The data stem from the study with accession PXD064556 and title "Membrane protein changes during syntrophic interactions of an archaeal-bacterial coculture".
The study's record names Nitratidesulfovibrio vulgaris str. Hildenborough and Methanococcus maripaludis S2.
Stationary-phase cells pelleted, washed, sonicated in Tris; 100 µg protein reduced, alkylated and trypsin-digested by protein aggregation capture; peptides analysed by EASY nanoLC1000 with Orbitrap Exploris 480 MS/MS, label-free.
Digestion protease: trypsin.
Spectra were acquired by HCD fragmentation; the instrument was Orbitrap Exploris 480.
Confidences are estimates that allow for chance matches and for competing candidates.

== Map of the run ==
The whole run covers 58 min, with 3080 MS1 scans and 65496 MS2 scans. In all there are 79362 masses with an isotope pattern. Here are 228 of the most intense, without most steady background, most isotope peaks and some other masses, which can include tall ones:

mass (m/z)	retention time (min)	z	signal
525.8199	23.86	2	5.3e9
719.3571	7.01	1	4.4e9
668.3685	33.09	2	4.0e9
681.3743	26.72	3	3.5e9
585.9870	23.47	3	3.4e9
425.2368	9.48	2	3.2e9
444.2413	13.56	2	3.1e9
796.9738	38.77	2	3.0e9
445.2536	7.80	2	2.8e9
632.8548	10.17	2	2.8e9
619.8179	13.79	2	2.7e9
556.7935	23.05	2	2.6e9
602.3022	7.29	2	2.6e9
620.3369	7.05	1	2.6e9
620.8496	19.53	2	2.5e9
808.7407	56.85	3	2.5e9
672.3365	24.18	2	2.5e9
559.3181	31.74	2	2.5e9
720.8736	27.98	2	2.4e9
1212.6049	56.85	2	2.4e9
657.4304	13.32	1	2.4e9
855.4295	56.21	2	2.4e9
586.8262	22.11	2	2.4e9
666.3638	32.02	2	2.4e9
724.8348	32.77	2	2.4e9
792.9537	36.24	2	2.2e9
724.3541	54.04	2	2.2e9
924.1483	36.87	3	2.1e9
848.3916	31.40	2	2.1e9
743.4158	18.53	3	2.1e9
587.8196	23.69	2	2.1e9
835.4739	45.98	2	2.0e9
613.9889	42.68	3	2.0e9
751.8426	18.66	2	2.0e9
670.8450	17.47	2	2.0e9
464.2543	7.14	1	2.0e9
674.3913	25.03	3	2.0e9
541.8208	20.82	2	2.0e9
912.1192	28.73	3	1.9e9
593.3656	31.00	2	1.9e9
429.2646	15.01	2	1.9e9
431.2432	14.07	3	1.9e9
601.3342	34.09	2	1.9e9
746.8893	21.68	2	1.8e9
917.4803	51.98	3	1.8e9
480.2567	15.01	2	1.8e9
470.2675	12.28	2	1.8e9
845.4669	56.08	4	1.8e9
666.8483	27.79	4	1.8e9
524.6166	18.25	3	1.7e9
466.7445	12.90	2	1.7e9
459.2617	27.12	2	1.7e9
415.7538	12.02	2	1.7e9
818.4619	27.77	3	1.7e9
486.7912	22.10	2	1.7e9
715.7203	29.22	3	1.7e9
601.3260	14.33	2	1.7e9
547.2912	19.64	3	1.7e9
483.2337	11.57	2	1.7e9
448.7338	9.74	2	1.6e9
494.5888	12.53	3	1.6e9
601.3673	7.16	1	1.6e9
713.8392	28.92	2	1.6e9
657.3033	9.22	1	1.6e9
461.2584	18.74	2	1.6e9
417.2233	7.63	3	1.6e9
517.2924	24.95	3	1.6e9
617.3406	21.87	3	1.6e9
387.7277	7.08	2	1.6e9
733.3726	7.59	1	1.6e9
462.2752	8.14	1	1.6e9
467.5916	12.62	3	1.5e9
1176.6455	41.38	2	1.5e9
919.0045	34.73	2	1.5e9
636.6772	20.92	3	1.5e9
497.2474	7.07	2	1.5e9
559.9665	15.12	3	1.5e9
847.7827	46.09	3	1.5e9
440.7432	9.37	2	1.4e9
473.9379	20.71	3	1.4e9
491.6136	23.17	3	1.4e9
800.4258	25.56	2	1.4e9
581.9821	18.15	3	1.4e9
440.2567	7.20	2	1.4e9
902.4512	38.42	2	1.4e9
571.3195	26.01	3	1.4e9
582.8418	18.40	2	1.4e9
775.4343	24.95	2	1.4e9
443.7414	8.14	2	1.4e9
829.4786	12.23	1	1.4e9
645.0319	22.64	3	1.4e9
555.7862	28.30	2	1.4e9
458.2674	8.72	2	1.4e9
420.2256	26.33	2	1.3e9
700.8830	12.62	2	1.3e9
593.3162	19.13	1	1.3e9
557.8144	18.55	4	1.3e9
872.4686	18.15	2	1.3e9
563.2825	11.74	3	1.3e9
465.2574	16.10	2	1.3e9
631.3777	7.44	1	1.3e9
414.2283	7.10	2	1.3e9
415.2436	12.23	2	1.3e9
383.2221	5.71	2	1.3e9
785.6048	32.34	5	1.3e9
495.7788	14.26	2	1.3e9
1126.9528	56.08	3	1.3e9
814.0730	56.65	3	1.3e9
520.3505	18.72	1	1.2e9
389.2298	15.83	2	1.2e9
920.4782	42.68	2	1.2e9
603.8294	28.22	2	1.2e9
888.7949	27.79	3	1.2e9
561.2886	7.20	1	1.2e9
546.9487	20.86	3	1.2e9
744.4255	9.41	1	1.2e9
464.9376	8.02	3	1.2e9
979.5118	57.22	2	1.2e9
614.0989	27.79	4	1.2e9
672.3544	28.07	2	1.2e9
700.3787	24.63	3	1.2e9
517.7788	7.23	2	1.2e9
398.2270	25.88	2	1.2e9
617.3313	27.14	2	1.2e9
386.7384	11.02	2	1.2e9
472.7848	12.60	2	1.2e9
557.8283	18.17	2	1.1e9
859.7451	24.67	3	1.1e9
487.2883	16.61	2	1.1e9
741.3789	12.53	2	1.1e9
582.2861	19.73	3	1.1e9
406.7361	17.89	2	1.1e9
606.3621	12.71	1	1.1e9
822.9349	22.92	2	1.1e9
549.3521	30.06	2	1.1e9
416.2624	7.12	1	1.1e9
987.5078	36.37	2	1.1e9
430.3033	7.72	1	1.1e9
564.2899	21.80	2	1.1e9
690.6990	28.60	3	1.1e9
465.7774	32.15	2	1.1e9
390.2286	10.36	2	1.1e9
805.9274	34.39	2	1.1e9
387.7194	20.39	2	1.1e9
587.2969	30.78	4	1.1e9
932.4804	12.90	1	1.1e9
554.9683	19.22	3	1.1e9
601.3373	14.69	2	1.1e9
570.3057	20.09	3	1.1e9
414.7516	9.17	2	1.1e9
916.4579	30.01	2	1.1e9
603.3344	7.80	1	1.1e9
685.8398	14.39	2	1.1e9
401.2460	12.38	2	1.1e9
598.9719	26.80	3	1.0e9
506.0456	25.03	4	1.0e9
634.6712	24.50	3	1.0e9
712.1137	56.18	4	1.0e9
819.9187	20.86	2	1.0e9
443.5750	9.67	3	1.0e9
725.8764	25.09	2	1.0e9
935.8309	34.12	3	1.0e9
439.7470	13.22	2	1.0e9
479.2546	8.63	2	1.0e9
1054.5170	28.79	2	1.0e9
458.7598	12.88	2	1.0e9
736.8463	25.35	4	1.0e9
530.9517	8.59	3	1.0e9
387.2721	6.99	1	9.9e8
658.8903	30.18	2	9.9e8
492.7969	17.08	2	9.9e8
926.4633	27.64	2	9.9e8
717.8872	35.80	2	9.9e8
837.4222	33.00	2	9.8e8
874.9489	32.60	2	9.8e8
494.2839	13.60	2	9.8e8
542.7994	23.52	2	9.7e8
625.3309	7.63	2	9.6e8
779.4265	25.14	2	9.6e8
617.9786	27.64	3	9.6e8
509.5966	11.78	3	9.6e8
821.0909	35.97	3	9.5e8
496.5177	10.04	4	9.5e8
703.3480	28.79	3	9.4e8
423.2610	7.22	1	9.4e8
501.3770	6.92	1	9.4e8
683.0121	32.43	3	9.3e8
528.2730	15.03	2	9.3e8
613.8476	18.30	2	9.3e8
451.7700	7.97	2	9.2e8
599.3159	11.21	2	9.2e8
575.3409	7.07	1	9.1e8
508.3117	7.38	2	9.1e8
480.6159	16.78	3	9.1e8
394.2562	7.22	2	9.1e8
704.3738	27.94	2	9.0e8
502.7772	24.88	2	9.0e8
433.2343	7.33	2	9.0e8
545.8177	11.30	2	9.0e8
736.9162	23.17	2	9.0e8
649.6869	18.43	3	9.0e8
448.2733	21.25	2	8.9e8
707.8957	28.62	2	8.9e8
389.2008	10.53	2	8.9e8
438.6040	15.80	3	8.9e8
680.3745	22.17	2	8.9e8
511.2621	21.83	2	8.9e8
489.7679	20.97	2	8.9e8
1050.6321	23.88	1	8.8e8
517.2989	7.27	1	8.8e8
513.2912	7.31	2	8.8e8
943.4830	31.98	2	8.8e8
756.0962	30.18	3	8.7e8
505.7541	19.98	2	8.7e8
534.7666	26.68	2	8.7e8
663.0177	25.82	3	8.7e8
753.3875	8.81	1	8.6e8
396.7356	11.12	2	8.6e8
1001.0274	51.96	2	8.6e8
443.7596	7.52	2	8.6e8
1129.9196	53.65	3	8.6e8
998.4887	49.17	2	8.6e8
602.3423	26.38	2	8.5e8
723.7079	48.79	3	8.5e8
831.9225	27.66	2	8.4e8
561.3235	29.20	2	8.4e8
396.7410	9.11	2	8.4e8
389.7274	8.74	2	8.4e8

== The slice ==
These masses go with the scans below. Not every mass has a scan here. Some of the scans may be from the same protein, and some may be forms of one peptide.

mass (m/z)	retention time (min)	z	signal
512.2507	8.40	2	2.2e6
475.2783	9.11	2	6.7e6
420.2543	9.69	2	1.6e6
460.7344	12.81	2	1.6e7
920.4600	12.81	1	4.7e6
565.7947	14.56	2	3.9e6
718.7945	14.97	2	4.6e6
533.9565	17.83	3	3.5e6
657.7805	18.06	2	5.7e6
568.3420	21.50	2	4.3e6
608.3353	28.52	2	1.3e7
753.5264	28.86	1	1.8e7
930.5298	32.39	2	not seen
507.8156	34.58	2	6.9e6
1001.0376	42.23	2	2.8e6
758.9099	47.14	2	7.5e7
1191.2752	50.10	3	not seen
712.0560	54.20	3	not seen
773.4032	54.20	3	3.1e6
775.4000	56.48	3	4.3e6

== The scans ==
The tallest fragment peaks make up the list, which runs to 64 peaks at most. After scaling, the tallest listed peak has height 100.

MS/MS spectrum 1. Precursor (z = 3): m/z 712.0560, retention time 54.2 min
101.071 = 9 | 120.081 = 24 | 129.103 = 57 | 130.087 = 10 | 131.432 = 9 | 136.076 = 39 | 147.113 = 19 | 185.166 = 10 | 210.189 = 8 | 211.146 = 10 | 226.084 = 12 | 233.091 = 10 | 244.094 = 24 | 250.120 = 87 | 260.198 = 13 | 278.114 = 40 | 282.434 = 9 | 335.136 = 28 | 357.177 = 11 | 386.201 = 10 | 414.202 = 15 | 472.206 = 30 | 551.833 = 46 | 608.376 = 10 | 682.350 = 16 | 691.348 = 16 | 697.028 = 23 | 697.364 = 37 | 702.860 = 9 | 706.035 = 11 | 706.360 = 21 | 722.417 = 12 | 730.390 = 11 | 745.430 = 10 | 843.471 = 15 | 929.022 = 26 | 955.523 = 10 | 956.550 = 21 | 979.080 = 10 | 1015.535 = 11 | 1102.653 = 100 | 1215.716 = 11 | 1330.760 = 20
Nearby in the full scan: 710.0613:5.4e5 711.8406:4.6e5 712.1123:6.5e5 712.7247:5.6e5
Proposed peptide: NYGINELDIPDFLKEIIK, fairly confident, 90%
Peak labels:
y1 +K	147.11
y2 +I	260.20
y9	1102.65
y9²⁺	551.83
y10²⁺ +I	608.38
y11 +D	1330.76
y12²⁺ +L	722.42
y16²⁺	929.02
b2 +NY	278.11
b3 +G	335.14
y1-H2O	129.10
y1-NH3	130.09
a2	250.12
int. IP	211.15
int. NE-H2O	226.08
int. NE	244.09
int. INE	357.18
int. GINE	414.20
int. NELD	472.21
F immonium	120.08
Y immonium	136.08

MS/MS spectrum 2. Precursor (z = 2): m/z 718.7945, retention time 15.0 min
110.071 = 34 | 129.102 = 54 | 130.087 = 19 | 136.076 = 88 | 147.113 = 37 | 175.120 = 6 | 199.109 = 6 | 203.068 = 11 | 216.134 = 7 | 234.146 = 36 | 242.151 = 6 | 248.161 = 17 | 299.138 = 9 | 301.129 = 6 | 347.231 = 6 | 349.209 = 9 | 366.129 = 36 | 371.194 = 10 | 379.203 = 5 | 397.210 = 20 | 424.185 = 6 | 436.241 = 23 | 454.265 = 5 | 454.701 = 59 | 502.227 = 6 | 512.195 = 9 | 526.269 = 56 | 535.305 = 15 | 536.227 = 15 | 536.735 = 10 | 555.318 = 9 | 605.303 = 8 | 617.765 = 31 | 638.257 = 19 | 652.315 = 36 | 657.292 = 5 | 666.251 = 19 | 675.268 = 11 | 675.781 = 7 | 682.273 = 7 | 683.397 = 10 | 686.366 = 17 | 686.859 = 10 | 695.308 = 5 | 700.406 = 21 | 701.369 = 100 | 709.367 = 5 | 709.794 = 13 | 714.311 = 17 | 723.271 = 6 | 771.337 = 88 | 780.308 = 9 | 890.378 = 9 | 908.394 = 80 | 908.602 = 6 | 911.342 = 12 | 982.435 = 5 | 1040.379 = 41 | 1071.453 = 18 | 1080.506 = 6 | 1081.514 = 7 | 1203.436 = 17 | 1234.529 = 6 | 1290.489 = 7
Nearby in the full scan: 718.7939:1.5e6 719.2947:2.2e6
Proposed peptide: SDYYHGGMEYSK, confident, 99%
Peak labels:
y1 +K	147.11
y2 +S	234.15
y3 +Y	397.21
y5 +ME	657.29
y6 +G	714.31
y7 +G	771.34
y8 +H	908.39
y8²⁺	454.70
y9 +Y	1071.45
y9²⁺	536.23
y10 +Y	1234.53
y10²⁺	617.77
y11²⁺ +D	675.27
b2 +SD	203.07
b3 +Y	366.13
b5 +YH	666.25
b6 +G	723.27
b7 +G	780.31
b8 +M	911.34
b9 +E	1040.38
b10 +Y	1203.44
b11 +S	1290.49
y1-H2O	129.10
y1-NH3	130.09
y2-H2O	216.13
y3-H2O	379.20
y8-H2O	890.38
a5	638.26
precursor-H2O²⁺	709.79
int. YH	301.13
H immonium	110.07
Y immonium	136.08

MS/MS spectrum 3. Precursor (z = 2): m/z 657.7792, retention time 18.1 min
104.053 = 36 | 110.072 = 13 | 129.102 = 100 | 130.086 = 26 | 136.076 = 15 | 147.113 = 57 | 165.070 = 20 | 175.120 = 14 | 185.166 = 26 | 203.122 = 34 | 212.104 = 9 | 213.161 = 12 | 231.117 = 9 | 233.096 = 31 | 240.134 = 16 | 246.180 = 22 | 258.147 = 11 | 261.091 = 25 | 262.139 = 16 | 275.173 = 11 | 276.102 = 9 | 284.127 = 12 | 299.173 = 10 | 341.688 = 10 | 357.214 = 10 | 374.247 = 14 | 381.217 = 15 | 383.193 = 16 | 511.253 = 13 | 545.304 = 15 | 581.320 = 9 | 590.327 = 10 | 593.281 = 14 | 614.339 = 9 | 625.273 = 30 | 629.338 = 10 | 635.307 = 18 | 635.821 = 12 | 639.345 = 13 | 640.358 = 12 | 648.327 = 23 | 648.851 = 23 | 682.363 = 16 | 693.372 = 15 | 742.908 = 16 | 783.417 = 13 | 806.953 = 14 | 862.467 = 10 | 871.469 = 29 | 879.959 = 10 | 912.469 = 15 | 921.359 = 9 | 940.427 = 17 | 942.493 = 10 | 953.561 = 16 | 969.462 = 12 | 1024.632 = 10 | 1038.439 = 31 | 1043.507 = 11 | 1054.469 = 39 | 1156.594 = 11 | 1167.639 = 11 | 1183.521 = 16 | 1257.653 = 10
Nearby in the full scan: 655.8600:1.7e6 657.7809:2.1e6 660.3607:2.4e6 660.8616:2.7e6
Proposed peptide: MENSEDEVSFK, confident, 99%
Peak labels:
y1 +K	147.11
y3 +SF	381.22
y8	940.43
y9 +N	1054.47
y10 +E	1183.52
b2 +ME	261.09
y1-H2O	129.10
y1-NH3	130.09
a2	233.10
M immonium	104.05

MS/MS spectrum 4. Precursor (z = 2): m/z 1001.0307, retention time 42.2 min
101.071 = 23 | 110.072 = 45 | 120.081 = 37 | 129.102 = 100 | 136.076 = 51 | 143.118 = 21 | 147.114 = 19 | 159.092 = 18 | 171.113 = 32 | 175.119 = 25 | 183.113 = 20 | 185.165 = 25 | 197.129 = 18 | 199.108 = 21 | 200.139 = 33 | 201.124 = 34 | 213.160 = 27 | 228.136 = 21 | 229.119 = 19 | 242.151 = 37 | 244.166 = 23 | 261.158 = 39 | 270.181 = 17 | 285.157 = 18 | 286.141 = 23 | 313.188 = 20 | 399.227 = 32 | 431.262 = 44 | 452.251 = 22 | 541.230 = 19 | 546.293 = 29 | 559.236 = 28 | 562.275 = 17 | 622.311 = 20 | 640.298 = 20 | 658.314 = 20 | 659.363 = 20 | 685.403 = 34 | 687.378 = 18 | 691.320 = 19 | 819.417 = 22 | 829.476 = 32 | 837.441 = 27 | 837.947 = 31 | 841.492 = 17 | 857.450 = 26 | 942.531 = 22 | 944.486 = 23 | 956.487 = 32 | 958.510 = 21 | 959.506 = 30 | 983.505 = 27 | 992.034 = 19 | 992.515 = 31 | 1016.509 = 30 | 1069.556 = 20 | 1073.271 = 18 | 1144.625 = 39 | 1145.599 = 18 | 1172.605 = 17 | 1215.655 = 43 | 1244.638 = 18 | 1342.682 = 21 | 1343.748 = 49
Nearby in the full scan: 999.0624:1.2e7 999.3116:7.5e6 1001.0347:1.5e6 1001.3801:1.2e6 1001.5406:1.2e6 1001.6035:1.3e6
Proposed peptide: ATGDDVVKASVEAVIDGINK, confident, 99%
Peak labels:
y1 +K	147.11
y2 +N	261.16
y4 +GI	431.26
y5 +D	546.29
y6 +I	659.36
y8 +AV	829.48
y9 +E	958.51
y11 +SV	1144.63
y12 +A	1215.66
y13 +K	1343.75
b6	559.24
b7 +V	658.31
b9 +KA	857.45
b10 +S	944.49
b13²⁺ +VEA	622.31
b14 +V	1342.68
y1-H2O	129.10
y19-H2O²⁺	956.49
b6-H2O	541.23
b7-H2O	640.30
precursor-H2O²⁺	992.03
precursor-NH3²⁺	992.52
int. GIN	285.16
int. IDG	286.14
int. VEAV	399.23

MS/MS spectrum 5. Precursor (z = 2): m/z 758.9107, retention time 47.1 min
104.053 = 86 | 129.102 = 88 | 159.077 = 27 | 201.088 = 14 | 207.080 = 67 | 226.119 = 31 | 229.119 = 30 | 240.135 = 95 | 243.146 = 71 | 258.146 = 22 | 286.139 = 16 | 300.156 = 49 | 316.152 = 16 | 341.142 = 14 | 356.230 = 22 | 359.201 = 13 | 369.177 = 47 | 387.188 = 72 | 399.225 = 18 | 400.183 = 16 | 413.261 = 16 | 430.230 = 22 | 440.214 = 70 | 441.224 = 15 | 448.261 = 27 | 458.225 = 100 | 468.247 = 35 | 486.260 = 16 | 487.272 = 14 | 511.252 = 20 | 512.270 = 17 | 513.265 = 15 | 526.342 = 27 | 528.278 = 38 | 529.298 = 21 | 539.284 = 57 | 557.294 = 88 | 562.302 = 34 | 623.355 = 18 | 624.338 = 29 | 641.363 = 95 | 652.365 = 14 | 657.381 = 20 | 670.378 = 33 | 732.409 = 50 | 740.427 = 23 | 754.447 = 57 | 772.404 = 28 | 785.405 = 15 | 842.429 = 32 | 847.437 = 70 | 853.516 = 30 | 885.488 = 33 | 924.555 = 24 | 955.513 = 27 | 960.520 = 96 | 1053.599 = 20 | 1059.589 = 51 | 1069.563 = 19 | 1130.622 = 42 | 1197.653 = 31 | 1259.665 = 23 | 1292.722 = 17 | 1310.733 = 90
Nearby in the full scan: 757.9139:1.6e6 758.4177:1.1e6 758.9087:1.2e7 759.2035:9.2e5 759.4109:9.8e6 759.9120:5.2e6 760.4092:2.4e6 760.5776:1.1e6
Proposed peptide: ASVEAVIDGINKLMG, confident, 99%
Peak labels:
y2 +MG	207.08
y4 +KL	448.26
y5 +N	562.30
y7 +GI	732.41
y8 +D	847.44
y9 +I	960.52
y10 +V	1059.59
y11 +A	1130.62
y12 +E	1259.67
b2 +AS	159.08
b3 +V	258.15
b4 +E	387.19
b5 +A	458.23
b6 +V	557.29
b7 +I	670.38
b8 +D	785.41
b9 +G	842.43
b10 +I	955.51
b11 +N	1069.56
b12 +K	1197.65
b13 +L	1310.73
b3-H2O	240.14
b4-H2O	369.18
b5-H2O	440.21
b6-H2O	539.28
b7-H2O	652.37
b13-H2O	1292.72
a5	430.23
a6	529.30
int. EA	201.09
int. VE	229.12
int. NK	243.15
int. IDG	286.14
int. VEA	300.16
int. SVE	316.15
int. INK	356.23
int. VEAV	399.23
int. DGIN	400.18
int. NKLM	487.27
M immonium	104.05

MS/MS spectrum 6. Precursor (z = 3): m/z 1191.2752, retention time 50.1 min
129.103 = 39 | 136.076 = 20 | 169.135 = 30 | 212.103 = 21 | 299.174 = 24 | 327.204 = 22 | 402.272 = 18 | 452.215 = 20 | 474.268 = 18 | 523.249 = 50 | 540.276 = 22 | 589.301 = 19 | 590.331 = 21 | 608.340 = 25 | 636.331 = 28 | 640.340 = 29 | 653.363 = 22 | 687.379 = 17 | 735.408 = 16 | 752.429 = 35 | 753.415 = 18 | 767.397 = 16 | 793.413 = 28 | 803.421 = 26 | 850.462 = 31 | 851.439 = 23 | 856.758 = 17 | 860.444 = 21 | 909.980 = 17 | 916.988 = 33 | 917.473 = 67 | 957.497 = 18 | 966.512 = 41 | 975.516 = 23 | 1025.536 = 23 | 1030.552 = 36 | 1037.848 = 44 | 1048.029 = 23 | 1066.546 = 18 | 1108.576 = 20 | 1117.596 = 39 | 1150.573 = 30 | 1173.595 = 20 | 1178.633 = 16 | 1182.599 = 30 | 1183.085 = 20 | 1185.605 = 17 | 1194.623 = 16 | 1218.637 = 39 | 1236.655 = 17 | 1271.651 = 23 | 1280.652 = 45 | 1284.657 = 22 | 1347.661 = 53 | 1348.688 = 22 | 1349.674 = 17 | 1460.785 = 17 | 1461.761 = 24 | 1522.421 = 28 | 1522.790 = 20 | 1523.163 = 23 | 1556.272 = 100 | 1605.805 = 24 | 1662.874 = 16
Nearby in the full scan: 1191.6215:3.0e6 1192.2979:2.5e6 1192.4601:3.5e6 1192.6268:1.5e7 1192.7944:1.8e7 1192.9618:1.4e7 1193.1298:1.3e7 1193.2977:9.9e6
Proposed peptide: IIHDTLKLQTYSGDIYSYLETSINTLDAVER, fairly confident, 90%
Peak labels:
y4	474.27
y5 +D	589.30
y7 +TL	803.42
y8 +N	917.47
y9 +I	1030.55
y10 +S	1117.60
y11 +T	1218.64
y12 +E	1347.66
y13 +L	1460.79
b14²⁺	793.41
b22²⁺	1271.65
y14-H2O	1605.81
b18-NH3²⁺	1048.03
precursor-NH3³⁺	1185.61
Y immonium	136.08

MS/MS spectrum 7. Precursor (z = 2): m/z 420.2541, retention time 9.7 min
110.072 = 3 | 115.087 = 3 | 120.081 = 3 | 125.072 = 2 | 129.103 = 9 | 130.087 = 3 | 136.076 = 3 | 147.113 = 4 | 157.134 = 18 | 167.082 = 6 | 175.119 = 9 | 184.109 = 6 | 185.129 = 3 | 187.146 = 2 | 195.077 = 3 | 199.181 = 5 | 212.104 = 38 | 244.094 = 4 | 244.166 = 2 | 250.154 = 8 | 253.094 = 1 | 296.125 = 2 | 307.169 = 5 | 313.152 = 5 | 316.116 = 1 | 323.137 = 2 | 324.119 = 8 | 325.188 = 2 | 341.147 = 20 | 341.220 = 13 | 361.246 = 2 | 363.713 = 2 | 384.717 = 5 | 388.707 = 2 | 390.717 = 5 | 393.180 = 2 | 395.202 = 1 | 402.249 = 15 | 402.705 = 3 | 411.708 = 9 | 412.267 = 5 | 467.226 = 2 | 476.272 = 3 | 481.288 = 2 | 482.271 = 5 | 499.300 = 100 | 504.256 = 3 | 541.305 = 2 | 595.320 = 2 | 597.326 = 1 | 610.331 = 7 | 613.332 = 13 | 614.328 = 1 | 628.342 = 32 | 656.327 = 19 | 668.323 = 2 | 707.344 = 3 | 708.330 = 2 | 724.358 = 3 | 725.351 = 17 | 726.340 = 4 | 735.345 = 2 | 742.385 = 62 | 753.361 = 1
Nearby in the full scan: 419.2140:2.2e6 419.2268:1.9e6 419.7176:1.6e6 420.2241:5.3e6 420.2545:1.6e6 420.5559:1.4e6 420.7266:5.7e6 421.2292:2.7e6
Proposed peptide: IIHDTLK, fairly confident, 85% / something unlisted, doubtful, 15%
Peak labels:
y1 +K	147.11
y3 +TL	361.25
y4 +D	476.27
y5 +H	613.33
y5²⁺	307.17
y6²⁺ +I	363.71
y1-H2O	129.10
y1-NH3	130.09
y5-H2O	595.32
a2	199.18
H immonium	110.07

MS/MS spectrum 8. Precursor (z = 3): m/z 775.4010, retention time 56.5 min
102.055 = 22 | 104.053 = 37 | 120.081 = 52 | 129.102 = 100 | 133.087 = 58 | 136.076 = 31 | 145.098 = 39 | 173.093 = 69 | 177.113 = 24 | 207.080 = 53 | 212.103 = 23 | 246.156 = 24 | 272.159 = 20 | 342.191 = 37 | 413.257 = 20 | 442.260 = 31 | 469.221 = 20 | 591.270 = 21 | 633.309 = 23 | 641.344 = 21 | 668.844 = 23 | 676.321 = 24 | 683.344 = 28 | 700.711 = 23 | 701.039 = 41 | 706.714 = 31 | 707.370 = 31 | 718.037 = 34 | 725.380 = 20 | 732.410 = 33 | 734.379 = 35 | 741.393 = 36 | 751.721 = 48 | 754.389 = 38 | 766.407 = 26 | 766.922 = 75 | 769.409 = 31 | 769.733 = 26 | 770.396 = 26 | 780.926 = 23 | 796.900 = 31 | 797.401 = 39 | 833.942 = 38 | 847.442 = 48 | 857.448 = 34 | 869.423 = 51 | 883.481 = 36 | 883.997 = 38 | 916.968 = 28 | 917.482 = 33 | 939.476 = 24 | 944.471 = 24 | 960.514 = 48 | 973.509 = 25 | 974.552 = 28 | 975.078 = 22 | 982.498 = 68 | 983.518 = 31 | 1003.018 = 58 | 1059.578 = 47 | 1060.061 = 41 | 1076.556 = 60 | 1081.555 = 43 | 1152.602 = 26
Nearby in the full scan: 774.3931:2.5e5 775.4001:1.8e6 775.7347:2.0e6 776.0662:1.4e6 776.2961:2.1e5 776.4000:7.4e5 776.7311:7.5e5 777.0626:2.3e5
Compared with scan 4, this peptide measures about 323.13 Da heavier. Recurring here: scan 4's b9 and b10. Moved by the same mass: scan 4's y5 to 869.42 (y8 here), y6 to 982.50 (y9 here), y8 to 1152.60 (y11 here).
Proposed peptide: ATGDDVVKASVEAVIDGINKLMG with a sodium ion in place of a proton (+21.982 Da); the site is not settled, fairly confident, 90%
Peak labels:
y2 +MG	207.08
y7	732.41
y8 +D[+21.9819]	869.42
y9 +I	982.50
y10 +V	1081.56
y11 +A	1152.60
y14²⁺ +SVE	734.38
y16²⁺ +KA	833.94
y17²⁺ +V	883.48
y21²⁺	1076.56
y21³⁺	718.04
y22³⁺ +T	751.72
b2 +AT	173.09
b9	857.45
b10 +S	944.47
b16²⁺	796.90
b20²⁺	1003.02
y14-H2O²⁺	725.38
b3-H2O	212.10
a2	145.10
precursor-H2O³⁺	769.41
precursor-NH3³⁺	769.73
E immonium	102.06
M immonium	104.05
b16²⁺ iso1	797.40

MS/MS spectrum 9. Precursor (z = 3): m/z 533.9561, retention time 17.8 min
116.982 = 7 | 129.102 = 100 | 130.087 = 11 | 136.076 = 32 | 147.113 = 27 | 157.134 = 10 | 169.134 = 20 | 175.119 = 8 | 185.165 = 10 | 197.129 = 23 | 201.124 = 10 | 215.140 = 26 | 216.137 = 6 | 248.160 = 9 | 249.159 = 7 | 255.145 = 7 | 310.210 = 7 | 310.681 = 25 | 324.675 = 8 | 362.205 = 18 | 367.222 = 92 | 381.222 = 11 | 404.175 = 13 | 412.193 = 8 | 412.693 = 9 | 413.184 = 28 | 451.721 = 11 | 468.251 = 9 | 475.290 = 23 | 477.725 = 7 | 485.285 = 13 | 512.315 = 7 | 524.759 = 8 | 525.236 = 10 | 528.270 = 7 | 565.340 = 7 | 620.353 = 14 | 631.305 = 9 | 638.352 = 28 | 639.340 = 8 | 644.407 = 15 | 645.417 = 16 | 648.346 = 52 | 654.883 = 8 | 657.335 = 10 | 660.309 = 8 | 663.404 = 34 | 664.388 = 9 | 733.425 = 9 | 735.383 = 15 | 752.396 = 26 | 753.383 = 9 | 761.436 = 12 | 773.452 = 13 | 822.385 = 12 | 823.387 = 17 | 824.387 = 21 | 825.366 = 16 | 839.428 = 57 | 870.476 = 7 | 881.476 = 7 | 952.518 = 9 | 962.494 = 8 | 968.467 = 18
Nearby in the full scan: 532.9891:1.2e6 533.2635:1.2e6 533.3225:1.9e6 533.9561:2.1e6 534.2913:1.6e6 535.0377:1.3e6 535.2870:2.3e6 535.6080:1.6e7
Proposed peptide: KRAEYISNYLNTK, confident, 99%
Peak labels:
y1 +K	147.11
y2 +T	248.16
y3 +N	362.21
y4 +L	475.29
y5 +Y	638.35
y6 +N	752.40
y7 +S	839.43
y8 +I	952.52
b4	485.29
b5 +Y	648.35
b5²⁺	324.68
b6 +I	761.44
b6²⁺	381.22
b8 +SN	962.49
y1-H2O	129.10
y1-NH3	130.09
b4-NH3	468.25
a5	620.35
Y immonium	136.08

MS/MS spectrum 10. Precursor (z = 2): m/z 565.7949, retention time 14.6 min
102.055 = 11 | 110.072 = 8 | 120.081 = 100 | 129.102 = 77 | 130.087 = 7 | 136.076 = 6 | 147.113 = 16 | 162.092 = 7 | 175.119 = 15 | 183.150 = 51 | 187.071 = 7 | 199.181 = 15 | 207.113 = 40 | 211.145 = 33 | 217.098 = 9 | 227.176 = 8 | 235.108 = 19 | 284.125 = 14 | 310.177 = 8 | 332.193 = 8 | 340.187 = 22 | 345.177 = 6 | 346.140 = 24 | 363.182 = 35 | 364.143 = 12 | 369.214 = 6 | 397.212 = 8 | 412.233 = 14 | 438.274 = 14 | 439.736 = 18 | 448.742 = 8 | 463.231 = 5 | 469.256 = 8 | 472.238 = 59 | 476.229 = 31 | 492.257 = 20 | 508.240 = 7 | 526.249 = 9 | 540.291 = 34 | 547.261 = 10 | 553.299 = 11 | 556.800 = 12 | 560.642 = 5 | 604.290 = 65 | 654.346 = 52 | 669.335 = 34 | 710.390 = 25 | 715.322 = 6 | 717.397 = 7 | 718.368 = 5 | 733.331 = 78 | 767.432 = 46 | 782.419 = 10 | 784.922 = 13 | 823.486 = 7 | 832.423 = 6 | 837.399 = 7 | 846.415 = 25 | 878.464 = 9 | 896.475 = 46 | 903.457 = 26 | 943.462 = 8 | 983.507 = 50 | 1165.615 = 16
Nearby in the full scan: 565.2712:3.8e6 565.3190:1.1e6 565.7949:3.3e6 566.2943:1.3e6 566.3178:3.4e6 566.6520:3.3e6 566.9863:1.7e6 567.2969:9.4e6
Proposed peptide: FSEITDKYK, confident, 99%
Peak labels:
y1 +K	147.11
y2 +Y	310.18
y3 +K	438.27
y4 +D	553.30
y5 +T	654.35
y6 +I	767.43
y7 +E	896.48
y7²⁺	448.74
y8 +S	983.51
y8²⁺	492.26
b2 +FS	235.11
y1-H2O	129.10
y1-NH3	130.09
y7-H2O	878.46
y7-H2O²⁺	439.74
b2-H2O	217.10
b3-H2O	346.14
a2	207.11
int. TDK	345.18
int. TDKY	508.24
E immonium	102.06
F immonium	120.08
Y immonium	136.08
Further peaks fit a co-eluting peptide: ADPLEGAPM[+15.9949]GR/2 at m/z 565.27, with y1 175.12, b2 187.07, b3 284.13, b4 397.21, y4 476.23, b5 526.25, y6 604.29, y7 733.33, y8 846.42

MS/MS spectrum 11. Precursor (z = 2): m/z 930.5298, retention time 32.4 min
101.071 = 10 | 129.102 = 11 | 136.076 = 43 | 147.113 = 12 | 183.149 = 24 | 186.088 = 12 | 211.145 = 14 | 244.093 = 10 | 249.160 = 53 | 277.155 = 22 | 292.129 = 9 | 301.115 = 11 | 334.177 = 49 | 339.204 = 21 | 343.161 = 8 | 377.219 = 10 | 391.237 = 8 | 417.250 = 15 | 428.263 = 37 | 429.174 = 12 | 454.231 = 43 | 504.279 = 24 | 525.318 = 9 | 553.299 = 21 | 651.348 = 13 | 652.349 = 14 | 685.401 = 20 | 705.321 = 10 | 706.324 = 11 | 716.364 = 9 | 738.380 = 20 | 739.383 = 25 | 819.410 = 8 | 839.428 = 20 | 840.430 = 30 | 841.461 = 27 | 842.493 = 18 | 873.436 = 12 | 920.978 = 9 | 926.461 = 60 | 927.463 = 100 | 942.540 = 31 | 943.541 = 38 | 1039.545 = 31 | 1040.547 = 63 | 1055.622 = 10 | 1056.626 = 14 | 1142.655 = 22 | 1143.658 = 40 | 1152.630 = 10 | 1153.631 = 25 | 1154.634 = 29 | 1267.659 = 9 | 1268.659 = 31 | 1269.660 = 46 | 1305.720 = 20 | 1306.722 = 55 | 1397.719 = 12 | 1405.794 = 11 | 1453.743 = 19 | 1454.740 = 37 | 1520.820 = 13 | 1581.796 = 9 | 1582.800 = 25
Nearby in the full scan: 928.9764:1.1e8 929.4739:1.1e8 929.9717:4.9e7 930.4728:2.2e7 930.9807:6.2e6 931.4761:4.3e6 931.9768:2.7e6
Proposed peptide: none found
Several fragments fit a peptide of similar m/z: LYGAGQDLLSTSFSGNVK/2 at m/z 928.98, with y1 147.11, b2 277.16, b3 334.18, y5 504.28, y6 651.35, b7 705.32, y7 738.38, y8 839.43, y9 926.46, y10 1039.55, y11 1152.63, y12 1267.66

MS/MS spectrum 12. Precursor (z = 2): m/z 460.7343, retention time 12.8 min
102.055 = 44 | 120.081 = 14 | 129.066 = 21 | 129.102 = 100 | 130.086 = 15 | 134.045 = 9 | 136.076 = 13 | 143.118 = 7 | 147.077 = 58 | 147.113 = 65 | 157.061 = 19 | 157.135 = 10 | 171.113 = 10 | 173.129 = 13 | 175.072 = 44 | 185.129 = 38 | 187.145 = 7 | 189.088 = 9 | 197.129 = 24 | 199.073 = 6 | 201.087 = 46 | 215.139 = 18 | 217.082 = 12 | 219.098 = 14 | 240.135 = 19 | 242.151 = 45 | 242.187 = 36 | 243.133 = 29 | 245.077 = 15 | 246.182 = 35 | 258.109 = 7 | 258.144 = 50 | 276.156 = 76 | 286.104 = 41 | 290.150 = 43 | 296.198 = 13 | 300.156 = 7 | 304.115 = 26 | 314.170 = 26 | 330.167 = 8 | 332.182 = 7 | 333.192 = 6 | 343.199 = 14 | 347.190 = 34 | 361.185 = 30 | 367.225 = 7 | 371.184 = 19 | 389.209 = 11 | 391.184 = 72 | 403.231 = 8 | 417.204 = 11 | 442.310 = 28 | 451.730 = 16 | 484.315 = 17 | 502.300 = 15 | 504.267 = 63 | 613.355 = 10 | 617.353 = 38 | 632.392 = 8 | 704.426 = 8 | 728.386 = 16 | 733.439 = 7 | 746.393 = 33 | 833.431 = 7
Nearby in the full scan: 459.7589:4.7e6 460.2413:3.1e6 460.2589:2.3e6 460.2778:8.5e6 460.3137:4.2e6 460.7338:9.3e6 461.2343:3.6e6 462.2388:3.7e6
Proposed peptide: SSEILKED, confident, 99%
Peak labels:
y1 +D	134.05
y3 +KE	391.18
y4 +L	504.27
y5 +I	617.35
y6 +E	746.39
y7 +S	833.43
b2 +SS	175.07
b3 +E	304.12
b4 +I	417.20
y2-H2O	245.08
y6-H2O	728.39
b2-H2O	157.06
b3-H2O	286.10
a2	147.08
precursor-H2O²⁺	451.73
int. SEI	330.17
int. EILK	484.32
E immonium	102.06

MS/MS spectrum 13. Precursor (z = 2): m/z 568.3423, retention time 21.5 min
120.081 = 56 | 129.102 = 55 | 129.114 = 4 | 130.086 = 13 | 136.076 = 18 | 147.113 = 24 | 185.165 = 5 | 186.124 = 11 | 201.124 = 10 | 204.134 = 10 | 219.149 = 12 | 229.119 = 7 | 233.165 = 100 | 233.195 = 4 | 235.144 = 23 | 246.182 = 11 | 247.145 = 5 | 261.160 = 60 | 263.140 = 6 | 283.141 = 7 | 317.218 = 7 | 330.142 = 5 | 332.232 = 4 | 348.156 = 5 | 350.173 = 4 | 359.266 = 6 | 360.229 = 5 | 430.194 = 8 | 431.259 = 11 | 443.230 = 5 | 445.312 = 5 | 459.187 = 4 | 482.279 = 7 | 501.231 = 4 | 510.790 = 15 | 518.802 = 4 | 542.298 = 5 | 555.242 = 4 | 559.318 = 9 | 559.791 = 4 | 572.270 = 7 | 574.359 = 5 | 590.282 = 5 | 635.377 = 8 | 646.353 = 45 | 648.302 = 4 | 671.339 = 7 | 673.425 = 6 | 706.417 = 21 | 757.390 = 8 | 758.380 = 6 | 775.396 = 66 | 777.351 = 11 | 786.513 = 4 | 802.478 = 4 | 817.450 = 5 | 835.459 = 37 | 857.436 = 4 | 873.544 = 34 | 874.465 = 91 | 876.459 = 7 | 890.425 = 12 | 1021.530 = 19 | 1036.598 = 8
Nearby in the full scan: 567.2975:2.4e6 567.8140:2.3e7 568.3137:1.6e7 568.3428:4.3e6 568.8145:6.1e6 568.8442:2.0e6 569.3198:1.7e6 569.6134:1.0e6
Proposed peptide: VYSLVEIGKK, confident, 99%
Peak labels:
y1 +K	147.11
y3 +GK	332.23
y4 +I	445.31
y5 +E	574.36
y6 +V	673.43
y7 +L	786.51
y8 +S	873.54
y9 +Y	1036.60
y9²⁺	518.80
b2 +VY	263.14
b3 +S	350.17
y1-H2O	129.10
y1-NH3	130.09
a2	235.14
Y immonium	136.08
Further peaks fit a co-eluting peptide: LFVESQNLGK/2 at m/z 567.81, with y2 204.13, b2 261.16, y3 317.22, b3 360.23, y5 559.32, y6 646.35, y7 775.40, y8 874.47, y9 1021.53

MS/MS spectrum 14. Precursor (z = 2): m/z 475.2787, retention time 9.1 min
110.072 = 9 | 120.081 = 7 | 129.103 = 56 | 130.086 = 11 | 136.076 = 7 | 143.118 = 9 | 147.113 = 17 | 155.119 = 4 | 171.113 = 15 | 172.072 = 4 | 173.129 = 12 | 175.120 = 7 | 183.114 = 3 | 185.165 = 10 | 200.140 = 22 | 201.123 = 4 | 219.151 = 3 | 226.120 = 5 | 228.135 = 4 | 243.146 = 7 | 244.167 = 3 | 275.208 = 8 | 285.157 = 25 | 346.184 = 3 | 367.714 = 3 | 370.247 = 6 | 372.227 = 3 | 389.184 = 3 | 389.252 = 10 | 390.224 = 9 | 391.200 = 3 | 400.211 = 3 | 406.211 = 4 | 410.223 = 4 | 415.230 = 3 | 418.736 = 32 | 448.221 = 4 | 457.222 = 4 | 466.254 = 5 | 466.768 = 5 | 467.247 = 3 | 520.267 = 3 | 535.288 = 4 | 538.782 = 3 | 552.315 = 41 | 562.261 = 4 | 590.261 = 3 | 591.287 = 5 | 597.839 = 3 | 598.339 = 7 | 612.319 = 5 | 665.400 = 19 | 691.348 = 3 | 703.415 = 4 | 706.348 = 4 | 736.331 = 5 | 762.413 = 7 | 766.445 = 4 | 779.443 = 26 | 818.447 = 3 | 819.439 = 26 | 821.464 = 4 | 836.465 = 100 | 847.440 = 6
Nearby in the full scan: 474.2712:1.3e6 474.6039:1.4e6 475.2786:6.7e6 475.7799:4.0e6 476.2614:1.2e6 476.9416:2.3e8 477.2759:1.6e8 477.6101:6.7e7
Proposed peptide: IGNIYNKK, confident, 99%
Peak labels:
y1 +K	147.11
y2 +K	275.21
y3 +N	389.25
y4 +Y	552.32
y5 +I	665.40
y6 +N	779.44
y6²⁺	390.22
y7 +G	836.47
y7²⁺	418.74
b2 +IG	171.11
b3 +N	285.16
y1-H2O	129.10
y1-NH3	130.09
y3-NH3	372.23
y4-NH3	535.29
y6-NH3	762.41
y7-NH3	819.44
y7-NH3²⁺	410.22
a2	143.12
precursor-NH3²⁺	466.77
int. GN	172.07
int. NI-CO	200.14
int. NI	228.14
int. NK	243.15
int. NIY	391.20
int. YNK	406.21
int. GNIY	448.22
Y immonium	136.08

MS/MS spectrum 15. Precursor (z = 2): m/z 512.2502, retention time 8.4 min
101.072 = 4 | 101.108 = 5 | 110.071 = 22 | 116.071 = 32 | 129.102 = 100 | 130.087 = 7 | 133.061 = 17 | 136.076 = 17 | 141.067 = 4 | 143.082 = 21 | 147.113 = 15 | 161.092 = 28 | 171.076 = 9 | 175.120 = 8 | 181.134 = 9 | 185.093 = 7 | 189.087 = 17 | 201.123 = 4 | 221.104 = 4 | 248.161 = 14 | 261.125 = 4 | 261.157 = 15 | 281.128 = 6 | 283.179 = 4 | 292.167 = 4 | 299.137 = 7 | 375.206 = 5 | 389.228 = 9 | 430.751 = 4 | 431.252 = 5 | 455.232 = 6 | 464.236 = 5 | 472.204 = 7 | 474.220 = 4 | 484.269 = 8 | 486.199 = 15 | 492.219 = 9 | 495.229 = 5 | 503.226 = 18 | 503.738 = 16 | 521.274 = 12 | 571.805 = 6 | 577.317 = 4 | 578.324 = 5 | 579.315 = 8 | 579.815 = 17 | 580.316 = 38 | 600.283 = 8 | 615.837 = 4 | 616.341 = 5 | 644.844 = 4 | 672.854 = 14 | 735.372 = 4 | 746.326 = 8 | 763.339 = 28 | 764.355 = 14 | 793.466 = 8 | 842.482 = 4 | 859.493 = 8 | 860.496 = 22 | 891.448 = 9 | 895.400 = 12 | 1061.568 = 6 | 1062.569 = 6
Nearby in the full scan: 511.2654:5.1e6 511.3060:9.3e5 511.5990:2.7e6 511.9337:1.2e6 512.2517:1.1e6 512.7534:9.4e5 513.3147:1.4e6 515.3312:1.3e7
Proposed peptide: KMENPYKN, confident, 99%
Peak labels:
y1 +N	133.06
y2 +K	261.16
y4 +PY	521.27
y6 +EN	764.36
y7 +M	895.40
b4	503.23
b5 +P	600.28
b6 +Y	763.34
b7 +K	891.45
b4-NH3	486.20
b6-NH3	746.33
a1	101.11
precursor-NH3²⁺	503.74
Y immonium	136.08

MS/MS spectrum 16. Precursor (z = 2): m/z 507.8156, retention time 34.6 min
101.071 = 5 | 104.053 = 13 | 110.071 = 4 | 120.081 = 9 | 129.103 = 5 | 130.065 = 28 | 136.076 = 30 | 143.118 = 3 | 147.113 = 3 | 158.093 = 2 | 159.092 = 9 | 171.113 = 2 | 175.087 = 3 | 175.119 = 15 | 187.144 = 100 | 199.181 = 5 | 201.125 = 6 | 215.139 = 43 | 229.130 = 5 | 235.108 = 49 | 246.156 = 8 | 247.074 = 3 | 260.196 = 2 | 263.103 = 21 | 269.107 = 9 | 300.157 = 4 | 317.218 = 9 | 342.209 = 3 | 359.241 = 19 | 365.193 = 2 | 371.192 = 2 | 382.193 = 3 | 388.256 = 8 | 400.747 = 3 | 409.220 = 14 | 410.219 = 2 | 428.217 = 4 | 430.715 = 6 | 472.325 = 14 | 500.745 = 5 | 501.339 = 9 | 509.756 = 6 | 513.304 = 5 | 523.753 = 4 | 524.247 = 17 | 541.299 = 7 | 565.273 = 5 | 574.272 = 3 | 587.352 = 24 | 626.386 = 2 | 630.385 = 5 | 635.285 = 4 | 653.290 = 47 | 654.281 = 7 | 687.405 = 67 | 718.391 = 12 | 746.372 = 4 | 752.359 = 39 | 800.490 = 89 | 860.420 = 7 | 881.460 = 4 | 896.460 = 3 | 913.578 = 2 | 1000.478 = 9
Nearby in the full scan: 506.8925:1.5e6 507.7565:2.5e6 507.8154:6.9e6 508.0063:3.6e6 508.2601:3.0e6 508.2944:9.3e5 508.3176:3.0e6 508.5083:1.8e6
Proposed peptide: TLIGELAGIK, confident, 99%
Peak labels:
y1 +K	147.11
y2 +I	260.20
y3 +G	317.22
y4 +A	388.26
y5 +L	501.34
y6 +E	630.39
y7 +G	687.41
y8 +I	800.49
y8²⁺	400.75
y9 +L	913.58
b2 +TL	215.14
y1-H2O	129.10
a2	187.14
int. IGE	300.16
int. GELA	371.19
Further peaks fit a co-eluting peptide: MHLGHGLNWTYMDIIAR/4 at m/z 507.76, with y1 175.12, y2 246.16, b2 269.11, y3 359.24, b3 382.19, y4 472.33, y5 587.35, y6 718.39, b8 860.42, y7 881.46

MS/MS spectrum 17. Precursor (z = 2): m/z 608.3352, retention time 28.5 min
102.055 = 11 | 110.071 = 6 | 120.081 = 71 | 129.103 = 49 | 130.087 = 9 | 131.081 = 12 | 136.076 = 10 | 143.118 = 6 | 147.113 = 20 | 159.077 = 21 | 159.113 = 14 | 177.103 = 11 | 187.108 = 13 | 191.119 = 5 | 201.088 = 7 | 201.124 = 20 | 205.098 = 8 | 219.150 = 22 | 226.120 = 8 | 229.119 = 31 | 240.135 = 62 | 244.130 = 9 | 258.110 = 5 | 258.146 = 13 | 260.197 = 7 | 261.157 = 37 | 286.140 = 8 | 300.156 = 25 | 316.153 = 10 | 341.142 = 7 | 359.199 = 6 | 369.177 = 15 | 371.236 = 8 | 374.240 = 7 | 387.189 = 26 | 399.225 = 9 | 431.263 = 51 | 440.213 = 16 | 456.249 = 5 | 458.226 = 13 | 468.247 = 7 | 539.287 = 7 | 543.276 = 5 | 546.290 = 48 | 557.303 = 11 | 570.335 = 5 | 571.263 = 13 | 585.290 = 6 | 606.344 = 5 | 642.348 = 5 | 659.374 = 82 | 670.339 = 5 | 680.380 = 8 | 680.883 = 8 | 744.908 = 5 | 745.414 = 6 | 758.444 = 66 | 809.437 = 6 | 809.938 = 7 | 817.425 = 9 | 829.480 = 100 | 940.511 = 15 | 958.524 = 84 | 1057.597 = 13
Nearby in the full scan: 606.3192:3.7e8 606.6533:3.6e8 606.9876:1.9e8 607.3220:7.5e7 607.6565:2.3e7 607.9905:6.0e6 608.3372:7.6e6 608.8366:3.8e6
Against scan 5, this peptide measures about 301.15 Da lighter. The peaks in common include scan 5's b2, b3, b4 and b5. Moved by the same mass: that scan's y4 to 147.11 (y1 here), y5 to 261.16 (y2 here), y7 to 431.26 (y4 here), y8 to 546.29 (y5 here), y9 to 659.37 (y6 here).
Proposed peptide: ASVEAVIDGINK, confident, 99%
Peak labels:
y1 +K	147.11
y2 +N	261.16
y3 +I	374.24
y4 +G	431.26
y5 +D	546.29
y6 +I	659.37
y7 +V	758.44
y8 +A	829.48
y9 +E	958.52
y10 +V	1057.60
b2 +AS	159.08
b3 +V	258.15
b4 +E	387.19
b5 +A	458.23
y1-H2O	129.10
y1-NH3	130.09
y2-NH3	244.13
y6-NH3	642.35
y9-H2O	940.51
b3-H2O	240.14
b4-H2O	369.18
b5-H2O	440.21
b6-H2O	539.29
a2	131.08
int. SV-CO	159.11
int. SV	187.11
int. EA	201.09
int. VE-CO	201.12
int. VE	229.12
int. IDG	286.14
int. VEA	300.16
int. SVE	316.15
int. VEAV	399.23
E immonium	102.06

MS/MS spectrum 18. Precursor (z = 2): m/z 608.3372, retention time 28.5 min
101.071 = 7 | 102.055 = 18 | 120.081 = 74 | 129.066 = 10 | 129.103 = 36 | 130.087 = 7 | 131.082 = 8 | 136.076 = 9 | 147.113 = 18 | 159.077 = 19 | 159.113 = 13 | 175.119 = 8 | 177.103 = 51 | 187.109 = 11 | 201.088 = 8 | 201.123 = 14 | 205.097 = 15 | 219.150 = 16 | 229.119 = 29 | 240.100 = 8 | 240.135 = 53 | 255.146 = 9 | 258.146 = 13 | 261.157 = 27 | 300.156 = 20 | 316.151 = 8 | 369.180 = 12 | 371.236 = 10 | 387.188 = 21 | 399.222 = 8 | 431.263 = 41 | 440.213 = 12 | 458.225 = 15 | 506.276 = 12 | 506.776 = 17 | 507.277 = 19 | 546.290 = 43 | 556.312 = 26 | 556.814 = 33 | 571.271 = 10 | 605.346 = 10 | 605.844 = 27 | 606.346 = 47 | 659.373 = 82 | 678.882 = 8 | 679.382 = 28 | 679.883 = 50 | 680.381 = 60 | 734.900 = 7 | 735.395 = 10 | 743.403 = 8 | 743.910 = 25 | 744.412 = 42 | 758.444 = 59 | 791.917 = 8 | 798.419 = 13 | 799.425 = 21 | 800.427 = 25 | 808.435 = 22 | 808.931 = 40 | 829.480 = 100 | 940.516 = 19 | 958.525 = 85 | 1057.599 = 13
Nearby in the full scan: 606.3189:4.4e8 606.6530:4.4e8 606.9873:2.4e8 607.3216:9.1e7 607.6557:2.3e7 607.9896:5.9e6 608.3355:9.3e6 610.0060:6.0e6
Same precursor as scan 17 and at about the same time. Recurring here: that scan's y2, y4, y5, y6, y7, y8, y9 and y10.
Proposed peptide: ASVEAVIDGINK, confident, 99%
Peak labels:
y1 +K	147.11
y2 +N	261.16
y4 +GI	431.26
y5 +D	546.29
y6 +I	659.37
y7 +V	758.44
y8 +A	829.48
y9 +E	958.53
y10 +V	1057.60
b2 +AS	159.08
b3 +V	258.15
b4 +E	387.19
b5 +A	458.23
y1-H2O	129.10
y1-NH3	130.09
y9-H2O	940.52
b3-H2O	240.14
b4-H2O	369.18
b5-H2O	440.21
a2	131.08
int. SV-CO	159.11
int. SV	187.11
int. EA	201.09
int. VE-CO	201.12
int. VE	229.12
int. VEA	300.16
int. SVE	316.15
int. VEAV	399.22
E immonium	102.06

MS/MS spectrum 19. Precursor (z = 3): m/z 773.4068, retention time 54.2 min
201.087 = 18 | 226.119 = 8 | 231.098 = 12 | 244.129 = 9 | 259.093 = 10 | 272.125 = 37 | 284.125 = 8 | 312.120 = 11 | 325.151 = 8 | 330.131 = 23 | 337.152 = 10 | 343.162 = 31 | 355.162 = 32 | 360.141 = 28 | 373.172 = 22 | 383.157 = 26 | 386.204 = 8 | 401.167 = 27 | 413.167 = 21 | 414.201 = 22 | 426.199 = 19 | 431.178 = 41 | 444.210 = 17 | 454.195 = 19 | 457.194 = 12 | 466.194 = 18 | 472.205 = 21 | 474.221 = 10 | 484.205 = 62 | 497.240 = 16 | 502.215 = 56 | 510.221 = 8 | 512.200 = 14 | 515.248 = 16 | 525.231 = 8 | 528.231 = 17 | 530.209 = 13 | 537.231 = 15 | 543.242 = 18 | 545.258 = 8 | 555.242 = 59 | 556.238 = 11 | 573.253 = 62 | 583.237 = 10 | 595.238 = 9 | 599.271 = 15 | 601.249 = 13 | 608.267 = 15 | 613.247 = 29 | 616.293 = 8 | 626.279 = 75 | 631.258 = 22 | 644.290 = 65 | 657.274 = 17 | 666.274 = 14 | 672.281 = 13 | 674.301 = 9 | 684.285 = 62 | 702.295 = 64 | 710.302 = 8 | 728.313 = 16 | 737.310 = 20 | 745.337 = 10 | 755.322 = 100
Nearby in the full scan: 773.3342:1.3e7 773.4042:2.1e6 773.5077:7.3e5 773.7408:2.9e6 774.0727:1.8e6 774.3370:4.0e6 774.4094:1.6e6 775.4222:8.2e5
Proposed peptide: ATGDDVVKASVEAVIDGINKLM[+15.9949]G, tentative, 60% / something unlisted, tentative, 40%
Peak labels: -

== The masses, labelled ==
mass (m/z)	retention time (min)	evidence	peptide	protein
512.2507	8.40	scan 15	KMENPYKN	DEAD/DEAH box helicase:Helicase, C-terminal (Q6LXR5)
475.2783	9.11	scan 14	IGNIYNKK	DEAD/DEAH box helicase:Helicase, C-terminal (Q6LXR5)
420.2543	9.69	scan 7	IIHDTLK	DEAD/DEAH box helicase:Helicase, C-terminal (Q6LXR5)
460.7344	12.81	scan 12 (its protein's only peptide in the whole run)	SSEILKED	ehbE (rests on one peptide)
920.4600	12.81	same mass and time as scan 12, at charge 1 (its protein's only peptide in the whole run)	SSEILKED	ehbE (rests on one peptide)
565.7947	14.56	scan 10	FSEITDKYK	DEAD/DEAH box helicase:Helicase, C-terminal (Q6LXR5)
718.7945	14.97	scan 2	SDYYHGGMEYSK	DEAD/DEAH box helicase:Helicase, C-terminal (Q6LXR5)
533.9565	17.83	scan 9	KRAEYISNYLNTK	DEAD/DEAH box helicase:Helicase, C-terminal (Q6LXR5)
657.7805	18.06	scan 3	MENSEDEVSFK	DEAD/DEAH box helicase:Helicase, C-terminal (Q6LXR5)
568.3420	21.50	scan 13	VYSLVEIGKK	DEAD/DEAH box helicase:Helicase, C-terminal (Q6LXR5)
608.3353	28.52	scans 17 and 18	ASVEAVIDGINK	leuA
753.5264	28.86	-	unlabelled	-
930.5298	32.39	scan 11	unlabelled	-
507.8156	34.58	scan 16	TLIGELAGIK	DEAD/DEAH box helicase:Helicase, C-terminal (Q6LXR5)
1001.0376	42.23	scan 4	ATGDDVVKASVEAVIDGINK	leuA
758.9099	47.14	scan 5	ASVEAVIDGINKLMG	leuA
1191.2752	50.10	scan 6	IIHDTLKLQTYSGDIYSYLETSINTLDAVER	DEAD/DEAH box helicase:Helicase, C-terminal (Q6LXR5)
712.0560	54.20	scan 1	NYGINELDIPDFLKEIIK	DEAD/DEAH box helicase:Helicase, C-terminal (Q6LXR5)
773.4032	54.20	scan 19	ATGDDVVKASVEAVIDGINKLM[+15.9949]G (uncertain)	leuA, if the peptide is right
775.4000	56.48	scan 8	ATGDDVVKASVEAVIDGINKLMG plus a sodium ion in place of a proton (+21.982 Da), site not determined	leuA

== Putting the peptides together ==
- Scans 1, 2, 3, 6, 7, 9, 10, 13, 14, 15 and 16: 11 peptides of DEAD/DEAH box helicase:Helicase, C-terminal (MMP1284, Q6LXR5). These scans cover residues 103-111, 181-198, 234-243, 436-448, 452-463, 531-540, 545-555, 755-793 and 804-811 of its 811 residues.
- Scans 4, 5, 8, 17 and 18: 4 peptides of 2-isopropylmalate synthase (leuA, Q6LYC8). These scans cover residues 492-514 of its 514 residues. Scan 19 may belong here too.